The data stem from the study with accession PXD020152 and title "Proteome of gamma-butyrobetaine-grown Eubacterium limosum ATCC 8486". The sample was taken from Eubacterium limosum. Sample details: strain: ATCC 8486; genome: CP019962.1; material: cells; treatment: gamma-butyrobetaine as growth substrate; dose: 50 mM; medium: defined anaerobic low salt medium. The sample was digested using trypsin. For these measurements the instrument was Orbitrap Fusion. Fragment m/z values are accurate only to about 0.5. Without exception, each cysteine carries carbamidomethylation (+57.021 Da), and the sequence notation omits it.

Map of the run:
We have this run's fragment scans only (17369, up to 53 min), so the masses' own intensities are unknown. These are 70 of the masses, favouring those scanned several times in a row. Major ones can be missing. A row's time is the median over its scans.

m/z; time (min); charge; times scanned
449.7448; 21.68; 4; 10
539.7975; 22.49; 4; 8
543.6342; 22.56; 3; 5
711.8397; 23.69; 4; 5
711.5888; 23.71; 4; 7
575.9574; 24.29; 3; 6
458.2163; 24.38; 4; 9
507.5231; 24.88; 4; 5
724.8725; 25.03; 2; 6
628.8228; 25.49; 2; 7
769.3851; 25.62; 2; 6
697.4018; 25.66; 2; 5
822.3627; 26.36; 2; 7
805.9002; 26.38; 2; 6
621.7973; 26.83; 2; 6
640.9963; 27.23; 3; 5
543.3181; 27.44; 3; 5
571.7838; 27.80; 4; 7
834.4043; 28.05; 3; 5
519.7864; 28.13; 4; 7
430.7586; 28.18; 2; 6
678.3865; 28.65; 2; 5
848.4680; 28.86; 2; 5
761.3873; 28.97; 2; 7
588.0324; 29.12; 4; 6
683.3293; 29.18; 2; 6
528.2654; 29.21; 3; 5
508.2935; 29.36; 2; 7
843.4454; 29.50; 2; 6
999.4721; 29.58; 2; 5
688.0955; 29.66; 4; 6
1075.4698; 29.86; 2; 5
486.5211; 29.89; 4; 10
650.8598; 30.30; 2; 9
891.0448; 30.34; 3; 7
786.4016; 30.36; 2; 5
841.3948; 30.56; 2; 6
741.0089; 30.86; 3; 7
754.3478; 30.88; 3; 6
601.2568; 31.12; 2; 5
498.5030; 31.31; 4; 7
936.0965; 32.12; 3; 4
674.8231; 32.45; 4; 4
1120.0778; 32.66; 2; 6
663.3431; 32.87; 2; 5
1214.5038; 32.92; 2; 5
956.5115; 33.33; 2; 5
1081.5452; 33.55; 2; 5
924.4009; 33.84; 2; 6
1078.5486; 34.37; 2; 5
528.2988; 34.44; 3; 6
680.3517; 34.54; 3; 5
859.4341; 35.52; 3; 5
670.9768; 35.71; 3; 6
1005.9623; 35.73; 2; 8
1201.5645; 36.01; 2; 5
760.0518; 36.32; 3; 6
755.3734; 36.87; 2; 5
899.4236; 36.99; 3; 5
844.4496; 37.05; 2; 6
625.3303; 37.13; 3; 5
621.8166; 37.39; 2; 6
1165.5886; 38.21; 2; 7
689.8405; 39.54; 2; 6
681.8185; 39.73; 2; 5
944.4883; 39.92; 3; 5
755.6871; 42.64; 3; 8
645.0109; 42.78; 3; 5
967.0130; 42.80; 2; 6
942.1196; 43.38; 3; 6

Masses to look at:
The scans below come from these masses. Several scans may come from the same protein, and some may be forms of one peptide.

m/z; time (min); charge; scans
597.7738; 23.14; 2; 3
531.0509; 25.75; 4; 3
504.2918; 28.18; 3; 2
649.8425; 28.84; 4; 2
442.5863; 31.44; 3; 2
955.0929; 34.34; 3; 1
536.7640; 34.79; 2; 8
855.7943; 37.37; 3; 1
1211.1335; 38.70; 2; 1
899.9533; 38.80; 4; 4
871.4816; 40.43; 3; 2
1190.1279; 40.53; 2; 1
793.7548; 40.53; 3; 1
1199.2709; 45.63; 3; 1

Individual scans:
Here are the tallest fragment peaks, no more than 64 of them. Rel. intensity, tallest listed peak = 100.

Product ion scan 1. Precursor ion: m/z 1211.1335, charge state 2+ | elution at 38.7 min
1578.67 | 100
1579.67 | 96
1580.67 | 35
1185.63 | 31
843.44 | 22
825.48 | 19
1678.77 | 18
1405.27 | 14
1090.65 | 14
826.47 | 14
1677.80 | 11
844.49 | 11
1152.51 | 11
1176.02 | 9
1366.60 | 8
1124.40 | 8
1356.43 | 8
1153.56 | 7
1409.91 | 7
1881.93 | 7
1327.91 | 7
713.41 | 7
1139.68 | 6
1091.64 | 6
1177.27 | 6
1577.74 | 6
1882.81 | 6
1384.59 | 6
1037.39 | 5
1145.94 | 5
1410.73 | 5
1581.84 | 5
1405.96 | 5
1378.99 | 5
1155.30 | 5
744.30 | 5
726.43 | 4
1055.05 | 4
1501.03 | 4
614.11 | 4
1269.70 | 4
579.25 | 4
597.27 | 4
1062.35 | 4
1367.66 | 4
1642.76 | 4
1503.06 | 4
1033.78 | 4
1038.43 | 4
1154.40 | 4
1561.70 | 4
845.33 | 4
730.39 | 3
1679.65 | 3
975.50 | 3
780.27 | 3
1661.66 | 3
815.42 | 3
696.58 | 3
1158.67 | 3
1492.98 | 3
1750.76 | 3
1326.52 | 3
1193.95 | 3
Peptide candidates:
- IQGIGAGFVPDTLN[Deamidated]TGVYDEIIK: 99%
Ion assignments: 579.25 b7-H2O; 597.27 b7; 726.43 b8-H2O; 744.30 b8; 780.27 y6; 815.42 a9; 825.48 b9-H2O; 843.44 b9; 844.49 b9 M+1; 1090.65 y21 2+; 1152.51 y10; 1153.56 y10 M+1; 1269.70 b13; 1366.60 y12 or b14-H2O; 1384.59 b14; 1561.70 y14-NH3; 1578.67 y14; 1579.67 y14 M+1; 1677.80 y15; 1881.93 y17; 1882.81 y17 M+1

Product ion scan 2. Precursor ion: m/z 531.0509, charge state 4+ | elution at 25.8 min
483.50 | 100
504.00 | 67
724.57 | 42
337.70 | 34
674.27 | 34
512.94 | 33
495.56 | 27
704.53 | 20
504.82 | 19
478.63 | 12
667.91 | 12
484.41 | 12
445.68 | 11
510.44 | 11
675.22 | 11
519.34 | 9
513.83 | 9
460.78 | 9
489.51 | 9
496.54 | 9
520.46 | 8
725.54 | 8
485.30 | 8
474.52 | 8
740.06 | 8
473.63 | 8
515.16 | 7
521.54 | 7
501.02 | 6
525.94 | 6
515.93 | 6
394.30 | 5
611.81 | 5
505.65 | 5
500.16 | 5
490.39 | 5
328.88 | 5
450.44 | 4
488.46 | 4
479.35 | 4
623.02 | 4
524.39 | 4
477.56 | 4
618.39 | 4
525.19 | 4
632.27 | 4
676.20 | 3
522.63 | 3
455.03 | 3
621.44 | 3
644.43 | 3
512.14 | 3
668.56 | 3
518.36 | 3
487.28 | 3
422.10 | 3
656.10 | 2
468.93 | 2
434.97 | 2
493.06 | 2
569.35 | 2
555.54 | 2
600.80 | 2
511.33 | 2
Peptide candidates:
- RPDNKGKNIVVLLPDTGER: 99%
Ion assignments: 337.70 y6 2+; 445.68 b12 3+; 483.50 b13 3+; 667.91 b12 2+; 674.27 y6; 675.22 y6 M+1; 724.57 b13 2+

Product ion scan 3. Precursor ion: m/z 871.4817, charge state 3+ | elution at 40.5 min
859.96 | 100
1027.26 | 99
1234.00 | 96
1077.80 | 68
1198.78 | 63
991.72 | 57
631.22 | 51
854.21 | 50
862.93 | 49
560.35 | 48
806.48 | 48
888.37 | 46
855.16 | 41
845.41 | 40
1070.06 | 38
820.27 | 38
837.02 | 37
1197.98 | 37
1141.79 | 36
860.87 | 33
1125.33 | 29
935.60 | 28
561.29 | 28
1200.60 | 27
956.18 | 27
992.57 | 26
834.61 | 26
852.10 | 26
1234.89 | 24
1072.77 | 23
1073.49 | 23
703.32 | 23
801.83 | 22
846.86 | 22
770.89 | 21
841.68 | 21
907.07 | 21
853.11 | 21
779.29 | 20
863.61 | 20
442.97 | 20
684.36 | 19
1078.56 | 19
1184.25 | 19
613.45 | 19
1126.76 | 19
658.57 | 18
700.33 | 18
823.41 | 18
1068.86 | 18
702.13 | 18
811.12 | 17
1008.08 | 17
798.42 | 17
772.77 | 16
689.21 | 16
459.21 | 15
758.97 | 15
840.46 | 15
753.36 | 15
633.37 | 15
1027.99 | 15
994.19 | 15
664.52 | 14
Peptide candidates:
- EVAKEEGLLVGISSGAALWAATQLAK: 99%
Ion assignments: 459.21 y4; 560.35 y5; 631.22 y6; 770.89 b16 2+; 772.77 y16 2+; 806.48 b17 2+; 862.93 b18 2+; 888.37 y8; 935.60 y19 2+; 956.18 b19 2+; 991.72 b20 2+; 1027.26 b21 2+; 1077.80 b22 2+; 1141.79 b23 2+; 1197.98 b24 2+; 1200.60 y12; 1234.00 b25 2+

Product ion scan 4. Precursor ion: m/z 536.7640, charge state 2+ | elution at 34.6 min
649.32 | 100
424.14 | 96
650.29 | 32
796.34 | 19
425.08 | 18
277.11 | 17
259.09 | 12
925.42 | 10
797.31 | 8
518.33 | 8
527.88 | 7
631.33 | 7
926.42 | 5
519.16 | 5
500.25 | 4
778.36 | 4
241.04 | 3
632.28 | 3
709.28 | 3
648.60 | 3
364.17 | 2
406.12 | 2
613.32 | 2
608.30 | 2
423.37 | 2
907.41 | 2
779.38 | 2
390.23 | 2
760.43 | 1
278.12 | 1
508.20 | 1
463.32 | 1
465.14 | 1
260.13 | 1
Peptide candidates:
- YLSTALFEE: 99%
Ion assignments: 259.09 b2-H2O or y2-H2O; 277.11 y2 or b2; 364.17 b3; 406.12 y3-H2O; 424.14 y3; 425.08 y3 M+1; 518.33 b5-H2O; 527.88 precursor-H2O 2+; 608.30 y5; 631.33 b6-H2O; 632.28 b6-H2O M+1; 649.32 b6; 650.29 b6 M+1; 709.28 y6; 796.34 y7; 797.31 y7 M+1; 907.41 b8-H2O; 925.42 b8; 926.42 b8 M+1

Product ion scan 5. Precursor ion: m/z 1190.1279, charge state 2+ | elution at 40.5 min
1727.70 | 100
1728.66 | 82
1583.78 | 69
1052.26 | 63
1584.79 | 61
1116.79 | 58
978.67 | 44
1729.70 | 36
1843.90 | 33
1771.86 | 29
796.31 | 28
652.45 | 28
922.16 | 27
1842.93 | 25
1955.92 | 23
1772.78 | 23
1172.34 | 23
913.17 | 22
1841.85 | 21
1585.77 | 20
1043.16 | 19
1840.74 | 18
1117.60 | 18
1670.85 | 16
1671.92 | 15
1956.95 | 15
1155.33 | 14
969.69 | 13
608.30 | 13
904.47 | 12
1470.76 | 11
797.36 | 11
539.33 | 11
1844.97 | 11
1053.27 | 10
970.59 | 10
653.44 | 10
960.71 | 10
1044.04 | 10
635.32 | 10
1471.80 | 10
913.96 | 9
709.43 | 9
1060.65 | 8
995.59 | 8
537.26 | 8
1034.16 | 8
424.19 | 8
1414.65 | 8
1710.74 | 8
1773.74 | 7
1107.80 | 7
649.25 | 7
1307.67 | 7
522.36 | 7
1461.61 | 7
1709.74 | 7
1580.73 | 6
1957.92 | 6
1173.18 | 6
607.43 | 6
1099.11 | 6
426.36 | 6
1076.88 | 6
Relative to scan 4, this peptide measures about 1306.73 Da heavier. Shared peaks include that scan's y3, y5, y6 and y7. Moved by the same mass: that scan's b3 to 1670.85 (b15 here), b6 to 1955.92 (b18 here).
Peptide candidates:
- NIVVLLPDTGERYLSTALFEE: 99%
Ion assignments: 424.19 y3; 426.36 b4; 522.36 b5-NH3; 537.26 y4; 539.33 b5; 608.30 y5; 635.32 b6-NH3; 652.45 b6; 653.44 b6 M+1; 709.43 y6; 796.31 y7; 797.36 y7 M+1; 922.16 b17 2+; 978.67 b18 2+; 1052.26 b19 2+; 1116.79 b20 2+; 1307.67 b12; 1414.65 y12; 1470.76 b13; 1471.80 b13 M+1; 1583.78 b14; 1584.79 b14 M+1; 1670.85 b15; 1671.92 b15 M+1; 1709.74 y15-H2O; 1710.74 y15-NH3; 1727.70 y15; 1728.66 y15 M+1; 1771.86 b16; 1772.78 b16 M+1; 1840.74 y16; 1841.85 y16 M+1; 1842.93 b17; 1843.90 b17 M+1; 1955.92 b18; 1956.95 b18 M+1

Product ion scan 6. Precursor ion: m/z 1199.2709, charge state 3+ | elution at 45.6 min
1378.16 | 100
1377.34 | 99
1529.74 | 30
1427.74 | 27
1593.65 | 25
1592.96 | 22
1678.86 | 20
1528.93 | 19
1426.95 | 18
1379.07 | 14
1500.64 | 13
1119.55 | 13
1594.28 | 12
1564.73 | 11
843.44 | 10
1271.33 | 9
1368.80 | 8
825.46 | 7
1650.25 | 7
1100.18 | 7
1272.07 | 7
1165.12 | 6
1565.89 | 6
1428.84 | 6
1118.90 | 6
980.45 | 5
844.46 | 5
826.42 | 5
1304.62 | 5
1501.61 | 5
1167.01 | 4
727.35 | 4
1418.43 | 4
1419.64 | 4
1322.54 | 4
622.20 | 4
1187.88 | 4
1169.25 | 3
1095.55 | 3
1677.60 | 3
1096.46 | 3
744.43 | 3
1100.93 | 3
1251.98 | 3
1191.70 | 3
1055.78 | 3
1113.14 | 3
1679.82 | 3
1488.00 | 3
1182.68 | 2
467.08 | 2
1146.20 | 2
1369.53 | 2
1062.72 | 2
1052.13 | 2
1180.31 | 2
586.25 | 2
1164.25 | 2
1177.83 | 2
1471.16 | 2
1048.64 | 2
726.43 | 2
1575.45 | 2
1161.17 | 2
Peptide candidates:
- IQGIGAGFVPDTLNTGVYDEIIKVDNEDAFATGR: 90%
Ion assignments: 622.20 y6; 727.35 b8-NH3; 744.43 b8; 825.46 b9-H2O; 843.44 b9; 844.46 b9 M+1; 980.45 y9; 1095.55 y10; 1271.33 y23 2+; 1304.62 y12-H2O; 1322.54 y12; 1377.34 y25 2+; 1426.95 y26 2+; 1488.00 b28 2+; 1500.64 y27 2+; 1528.93 y28 2+; 1564.73 y29 2+; 1592.96 y30 2+

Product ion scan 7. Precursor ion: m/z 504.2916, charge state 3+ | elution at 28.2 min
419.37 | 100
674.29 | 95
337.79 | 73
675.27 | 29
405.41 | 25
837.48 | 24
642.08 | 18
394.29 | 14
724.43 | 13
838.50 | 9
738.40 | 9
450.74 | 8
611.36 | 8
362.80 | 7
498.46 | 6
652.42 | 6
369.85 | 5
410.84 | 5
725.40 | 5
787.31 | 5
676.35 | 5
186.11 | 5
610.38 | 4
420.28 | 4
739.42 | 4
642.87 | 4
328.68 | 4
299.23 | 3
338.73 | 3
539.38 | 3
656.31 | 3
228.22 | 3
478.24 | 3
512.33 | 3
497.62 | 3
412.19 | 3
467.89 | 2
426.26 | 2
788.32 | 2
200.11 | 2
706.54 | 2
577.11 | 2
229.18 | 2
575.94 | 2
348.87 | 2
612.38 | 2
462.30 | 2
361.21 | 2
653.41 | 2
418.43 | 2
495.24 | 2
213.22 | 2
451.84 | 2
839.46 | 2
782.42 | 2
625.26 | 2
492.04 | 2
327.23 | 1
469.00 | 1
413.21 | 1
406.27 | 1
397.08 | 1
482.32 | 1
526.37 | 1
Compared with scan 2, the neutral mass is about 610.32 Da lighter. Recurring here: that scan's y6 and y6 2+. Shifted by that mass, divided by the ion's charge: scan 2's b12 2+ to 362.80 (b7 2+ here), b13 2+ to 419.37 (b8 2+ here).
Peptide candidates:
- GKNIVVLLPDTGER: 99%
Ion assignments: 186.11 b2; 337.79 y6 2+; 362.80 b7 2+; 394.29 y7 2+; 419.37 b8 2+; 450.74 y8 2+; 462.30 y4; 467.89 b9 2+; 512.33 b5; 575.94 b11 2+; 611.36 b6; 612.38 b6 M+1; 656.31 y6-H2O; 674.29 y6; 675.27 y6 M+1; 724.43 b7; 725.40 b7 M+1; 787.31 y7; 788.32 y7 M+1; 837.48 b8; 838.50 b8 M+1

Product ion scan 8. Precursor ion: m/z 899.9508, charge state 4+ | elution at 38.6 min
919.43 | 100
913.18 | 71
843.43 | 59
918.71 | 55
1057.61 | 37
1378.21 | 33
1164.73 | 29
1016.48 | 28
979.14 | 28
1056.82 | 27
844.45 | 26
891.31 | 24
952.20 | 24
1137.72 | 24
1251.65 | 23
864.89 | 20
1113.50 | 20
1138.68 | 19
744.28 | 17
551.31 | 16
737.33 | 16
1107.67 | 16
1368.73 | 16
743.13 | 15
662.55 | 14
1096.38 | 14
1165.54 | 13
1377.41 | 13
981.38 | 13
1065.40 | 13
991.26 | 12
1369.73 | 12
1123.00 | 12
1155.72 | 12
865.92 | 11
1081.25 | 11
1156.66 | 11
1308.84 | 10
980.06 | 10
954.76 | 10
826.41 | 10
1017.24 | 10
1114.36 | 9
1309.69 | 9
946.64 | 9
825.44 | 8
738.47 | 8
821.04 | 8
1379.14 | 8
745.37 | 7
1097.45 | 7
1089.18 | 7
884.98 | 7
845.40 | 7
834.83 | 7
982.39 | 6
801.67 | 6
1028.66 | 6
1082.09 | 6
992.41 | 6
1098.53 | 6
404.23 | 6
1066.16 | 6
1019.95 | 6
Peptide candidates:
- IQGIGAGFVPDTLNTGVYDEIIKVDN[Deamidated]EDAFATGR: 85%
Ion assignments: 404.23 y4; 551.31 y5; 662.55 y12 2+; 737.33 y7; 738.47 y7 M+1; 744.28 b8; 745.37 b8 M+1; 821.04 b17 2+; 825.44 b9-H2O; 826.41 b9-NH3; 843.43 b9; 844.45 b9 M+1; 918.71 y25 3+; 979.14 y17 2+; 981.38 y9; 982.39 y9 M+1; 1028.66 y18 2+; 1081.25 b21 2+; 1096.38 y10; 1097.45 y10 M+1; 1107.67 y20 2+; 1137.72 b22 2+; 1164.73 y21 2+; 1251.65 b13-H2O or b24 2+; 1308.84 b25 2+; 1368.73 y25-H2O 2+

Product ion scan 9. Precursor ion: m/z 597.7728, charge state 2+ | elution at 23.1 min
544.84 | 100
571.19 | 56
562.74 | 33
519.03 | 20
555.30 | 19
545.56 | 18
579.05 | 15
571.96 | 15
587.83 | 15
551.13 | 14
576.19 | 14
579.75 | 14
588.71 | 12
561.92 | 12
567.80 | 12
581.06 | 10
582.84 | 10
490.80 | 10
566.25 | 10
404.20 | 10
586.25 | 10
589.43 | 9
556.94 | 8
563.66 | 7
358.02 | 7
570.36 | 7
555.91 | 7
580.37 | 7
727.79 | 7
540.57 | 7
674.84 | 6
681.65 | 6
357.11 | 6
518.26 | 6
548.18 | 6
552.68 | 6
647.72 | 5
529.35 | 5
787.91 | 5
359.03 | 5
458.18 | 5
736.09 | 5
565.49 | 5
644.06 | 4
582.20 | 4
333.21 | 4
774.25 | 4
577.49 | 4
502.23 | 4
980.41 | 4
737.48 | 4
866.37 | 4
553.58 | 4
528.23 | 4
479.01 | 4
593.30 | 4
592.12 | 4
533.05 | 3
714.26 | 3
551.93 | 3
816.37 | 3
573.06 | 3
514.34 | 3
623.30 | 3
Relative to scan 8, the neutral mass is about 2402.24 Da lighter. Recurring here: that scan's y4, y5 and y7.
Peptide candidates:
- VDNEDAFATGR: 90%
Ion assignments: 333.21 y3; 404.20 y4; 458.18 b4; 490.80 y9 2+; 551.13 y5; 555.30 b5-H2O; 737.48 y7; 774.25 b7-NH3; 866.37 y8; 980.41 y9

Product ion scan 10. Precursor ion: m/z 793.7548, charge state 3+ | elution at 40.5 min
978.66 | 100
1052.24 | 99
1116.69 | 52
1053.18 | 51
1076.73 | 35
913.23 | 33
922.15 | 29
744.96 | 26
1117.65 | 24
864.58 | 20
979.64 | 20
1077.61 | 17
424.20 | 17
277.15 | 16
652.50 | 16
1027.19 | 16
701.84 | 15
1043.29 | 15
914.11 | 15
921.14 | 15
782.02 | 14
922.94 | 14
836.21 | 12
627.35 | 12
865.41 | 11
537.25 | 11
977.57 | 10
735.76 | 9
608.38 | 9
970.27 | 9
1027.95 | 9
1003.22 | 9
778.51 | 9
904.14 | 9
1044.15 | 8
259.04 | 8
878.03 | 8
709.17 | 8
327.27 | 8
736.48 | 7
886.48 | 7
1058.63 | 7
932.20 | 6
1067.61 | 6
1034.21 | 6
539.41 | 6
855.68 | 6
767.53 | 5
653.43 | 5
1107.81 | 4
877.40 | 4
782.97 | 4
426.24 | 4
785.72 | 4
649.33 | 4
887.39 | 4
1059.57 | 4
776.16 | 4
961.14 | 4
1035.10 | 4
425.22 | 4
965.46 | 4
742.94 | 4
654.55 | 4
The same neutral mass as scan 5, at another charge and at about the same time. The peaks in common include scan 5's b6, b17 2+, b18 2+, b19 2+, b20 2+, y3, y4 and y5.
Peptide candidates:
- NIVVLLPDTGERYLSTALFEE: 99%
Ion assignments: 259.04 y2-H2O; 277.15 y2; 327.27 b3; 424.20 y3; 425.22 y3 M+1; 426.24 b4; 537.25 y4; 539.41 b5; 608.38 y5; 652.50 b6; 653.43 b6 M+1; 735.76 b13 2+; 836.21 b15 2+; 864.58 b8 or y15 2+; 886.48 b16 2+; 913.23 b17-H2O 2+; 921.14 y16 2+; 922.15 b17 2+; 965.46 b9; 977.57 y17 2+; 978.66 b18 2+; 1027.19 y18 2+; 1043.29 b19-H2O 2+; 1052.24 b19 2+; 1067.61 y19-H2O 2+; 1076.73 y19 2+; 1116.69 b20 2+

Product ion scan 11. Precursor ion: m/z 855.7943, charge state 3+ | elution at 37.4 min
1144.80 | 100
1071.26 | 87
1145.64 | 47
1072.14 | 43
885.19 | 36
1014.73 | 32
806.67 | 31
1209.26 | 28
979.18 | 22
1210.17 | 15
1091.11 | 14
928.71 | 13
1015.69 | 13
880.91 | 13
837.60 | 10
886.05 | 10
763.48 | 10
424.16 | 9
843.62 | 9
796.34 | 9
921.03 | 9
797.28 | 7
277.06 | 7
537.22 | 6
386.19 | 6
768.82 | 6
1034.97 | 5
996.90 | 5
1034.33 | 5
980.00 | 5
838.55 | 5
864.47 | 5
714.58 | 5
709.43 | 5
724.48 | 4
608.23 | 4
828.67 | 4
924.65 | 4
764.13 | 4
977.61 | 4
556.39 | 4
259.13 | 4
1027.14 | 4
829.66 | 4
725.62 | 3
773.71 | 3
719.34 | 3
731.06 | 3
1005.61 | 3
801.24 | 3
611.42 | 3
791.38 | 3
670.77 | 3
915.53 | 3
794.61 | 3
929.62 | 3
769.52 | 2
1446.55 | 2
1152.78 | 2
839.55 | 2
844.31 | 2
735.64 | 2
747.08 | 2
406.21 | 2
Peptide candidates:
- GKNIVVLLPDTGERYLSTALFEE with an M+1 precursor: 99%
Ion assignments: 259.13 y2-H2O; 277.06 y2; 406.21 y3-H2O; 424.16 y3; 537.22 y4; 608.23 y5; 611.42 b6; 709.43 y6; 724.48 b7; 747.08 b14 2+; 763.48 b21 3+; 796.34 y7; 806.67 b22 3+; 828.67 b15 2+; 837.60 b8; 838.55 b8 M+1; 864.47 y15 2+; 885.19 b16 2+; 921.03 y16 2+; 928.71 b17 2+; 977.61 y17 2+; 979.18 b18 2+; 1005.61 b19-H2O 2+; 1014.73 b19 2+; 1027.14 y18 2+; 1071.26 b20 2+; 1144.80 b21 2+; 1209.26 b22 2+

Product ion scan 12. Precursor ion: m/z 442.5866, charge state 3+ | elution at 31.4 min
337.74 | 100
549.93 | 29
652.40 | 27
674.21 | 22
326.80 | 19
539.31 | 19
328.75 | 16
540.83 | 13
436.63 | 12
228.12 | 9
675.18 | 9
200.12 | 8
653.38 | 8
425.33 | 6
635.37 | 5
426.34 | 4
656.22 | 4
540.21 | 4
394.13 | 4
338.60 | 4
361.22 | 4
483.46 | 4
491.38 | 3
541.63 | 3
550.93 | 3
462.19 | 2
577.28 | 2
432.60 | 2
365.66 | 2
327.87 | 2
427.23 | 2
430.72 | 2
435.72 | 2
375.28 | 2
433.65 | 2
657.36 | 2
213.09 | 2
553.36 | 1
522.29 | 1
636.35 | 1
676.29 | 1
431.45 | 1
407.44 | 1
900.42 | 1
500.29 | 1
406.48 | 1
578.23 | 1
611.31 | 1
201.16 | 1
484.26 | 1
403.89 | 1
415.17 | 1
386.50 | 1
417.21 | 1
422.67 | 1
Relative to scan 7, the neutral mass is about 185.12 Da lighter. Shared peaks include that scan's y4, y6, y6 2+ and y7 2+. Shifted by that mass, divided by the ion's charge: scan 7's b7 to 539.31 (b5 here), b8 to 652.40 (b6 here), b8 2+ to 326.80 (b6 2+ here), b11 2+ to 483.46 (b9 2+ here).
Peptide candidates:
- NIVVLLPDTGER: 99%
Ion assignments: 200.12 a2; 228.12 b2; 326.80 b6 2+; 328.75 y6-H2O 2+; 337.74 y6 2+; 361.22 y3; 394.13 y7 2+; 436.63 precursor-H2O 3+; 462.19 y4; 483.46 b9 2+; 491.38 y9-H2O 2+; 539.31 b5; 540.21 b5 M+1; 540.83 y10-H2O 2+; 549.93 y10 2+; 577.28 y5; 635.37 b6-NH3; 636.35 b6-NH3 M+1; 652.40 b6; 653.38 b6 M+1; 674.21 y6; 675.18 y6 M+1

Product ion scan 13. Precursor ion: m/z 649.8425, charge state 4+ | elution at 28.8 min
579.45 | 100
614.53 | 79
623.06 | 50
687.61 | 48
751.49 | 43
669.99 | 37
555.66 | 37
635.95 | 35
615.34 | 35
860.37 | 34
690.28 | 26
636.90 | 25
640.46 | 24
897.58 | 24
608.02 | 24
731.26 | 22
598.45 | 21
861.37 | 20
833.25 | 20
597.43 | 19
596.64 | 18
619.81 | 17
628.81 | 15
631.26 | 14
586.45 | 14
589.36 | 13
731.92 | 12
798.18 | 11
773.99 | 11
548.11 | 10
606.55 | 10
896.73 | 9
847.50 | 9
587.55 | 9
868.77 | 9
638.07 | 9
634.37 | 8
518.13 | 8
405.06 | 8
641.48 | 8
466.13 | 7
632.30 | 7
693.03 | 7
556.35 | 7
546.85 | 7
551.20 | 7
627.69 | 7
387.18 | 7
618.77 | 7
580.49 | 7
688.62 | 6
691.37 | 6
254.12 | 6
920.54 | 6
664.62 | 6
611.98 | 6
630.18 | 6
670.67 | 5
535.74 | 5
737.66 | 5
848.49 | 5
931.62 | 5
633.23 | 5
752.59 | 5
Peptide candidates:
- IQGHTISHPSTITQYAGITALEEK with an M+1 precursor: 99%
Ion assignments: 387.18 y3-H2O; 405.06 y3; 518.13 y4; 555.66 b15 3+; 579.45 b16 3+; 589.36 y5; 598.45 b17 3+; 611.98 y11 2+; 635.95 b18 3+; 669.99 b19 3+; 687.61 b13 2+; 690.28 y6; 691.37 y6 M+1; 731.26 b21 3+; 751.49 b14 2+; 833.25 b15 2+; 860.37 y8; 868.77 b16 2+; 931.62 y9

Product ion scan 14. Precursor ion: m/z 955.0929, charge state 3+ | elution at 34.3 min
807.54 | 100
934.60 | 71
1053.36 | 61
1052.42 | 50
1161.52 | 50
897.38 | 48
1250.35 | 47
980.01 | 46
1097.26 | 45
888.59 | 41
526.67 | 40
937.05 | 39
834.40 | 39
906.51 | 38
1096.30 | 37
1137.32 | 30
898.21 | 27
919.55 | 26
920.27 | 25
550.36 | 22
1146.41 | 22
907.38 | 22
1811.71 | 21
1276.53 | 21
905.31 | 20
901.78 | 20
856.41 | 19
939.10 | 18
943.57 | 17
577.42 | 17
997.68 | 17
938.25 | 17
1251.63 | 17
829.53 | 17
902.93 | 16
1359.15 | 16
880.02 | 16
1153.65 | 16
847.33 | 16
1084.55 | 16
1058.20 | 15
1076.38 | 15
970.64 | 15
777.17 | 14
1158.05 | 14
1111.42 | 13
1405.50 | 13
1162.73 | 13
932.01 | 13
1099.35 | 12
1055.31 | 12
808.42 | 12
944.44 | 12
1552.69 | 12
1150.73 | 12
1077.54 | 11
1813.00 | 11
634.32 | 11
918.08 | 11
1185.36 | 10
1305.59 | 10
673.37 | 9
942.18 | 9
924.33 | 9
Peptide candidates:
- EAGESVVSFGTGEPDFTTPEYICDGAK: 90%
Ion assignments: 526.67 y9 2+; 550.36 y5; 577.42 y10 2+; 807.54 y14 2+; 897.38 b18-H2O 2+; 906.51 b18 2+ or b9; 1052.42 y9; 1053.36 y19 2+; 1096.30 y20 2+; 1146.41 y21 2+; 1153.65 y10; 1250.35 b13; 1811.71 b18

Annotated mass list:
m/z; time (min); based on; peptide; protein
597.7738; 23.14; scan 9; VDNEDAFATGR; Cysteine synthase (A0AAC9QTX2)
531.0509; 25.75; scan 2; RPDNKGKNIVVLLPDTGER; Cysteine synthase (A0AAC9QTX2)
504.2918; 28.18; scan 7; GKNIVVLLPDTGER; Cysteine synthase (A0AAC9QTX2)
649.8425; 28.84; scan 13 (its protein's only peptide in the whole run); IQGHTISHPSTITQYAGITALEEK with an M+1 precursor; Aminotransferase (A0AAC9QV19) (rests on one peptide)
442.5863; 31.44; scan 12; NIVVLLPDTGER; Cysteine synthase (A0AAC9QTX2)
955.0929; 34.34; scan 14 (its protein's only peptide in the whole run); EAGESVVSFGTGEPDFTTPEYICDGAK; Aminotransferase (A0AAC9QV19) (rests on one peptide)
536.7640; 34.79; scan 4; YLSTALFEE; Cysteine synthase (A0AAC9QTX2)
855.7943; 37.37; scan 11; GKNIVVLLPDTGERYLSTALFEE with an M+1 precursor; Cysteine synthase (A0AAC9QTX2)
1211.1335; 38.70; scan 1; IQGIGAGFVPDTLN[Deamidated]TGVYDEIIK; Cysteine synthase (A0AAC9QTX2)
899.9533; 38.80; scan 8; IQGIGAGFVPDTLNTGVYDEIIKVDN[Deamidated]EDAFATGR; Cysteine synthase (A0AAC9QTX2)
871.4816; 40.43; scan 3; EVAKEEGLLVGISSGAALWAATQLAK; Cysteine synthase (A0AAC9QTX2)
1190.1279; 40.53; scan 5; NIVVLLPDTGERYLSTALFEE; Cysteine synthase (A0AAC9QTX2)
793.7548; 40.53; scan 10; NIVVLLPDTGERYLSTALFEE; Cysteine synthase (A0AAC9QTX2)
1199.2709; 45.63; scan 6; IQGIGAGFVPDTLNTGVYDEIIKVDNEDAFATGR; Cysteine synthase (A0AAC9QTX2)

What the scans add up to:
- Scans 1, 2, 3, 4, 5, 6, 7, 8, 9, 10, 11 and 12: 10 peptides of Cysteine synthase (B2M23_08270, A0AAC9QTX2). These scans cover residues 223-310 of its 310 residues.
- Scans 13 and 14: 2 peptides of Aminotransferase (B2M23_13655, A0AAC9QV19). These scans cover residues 29-55 and 264-287 of its 399 residues.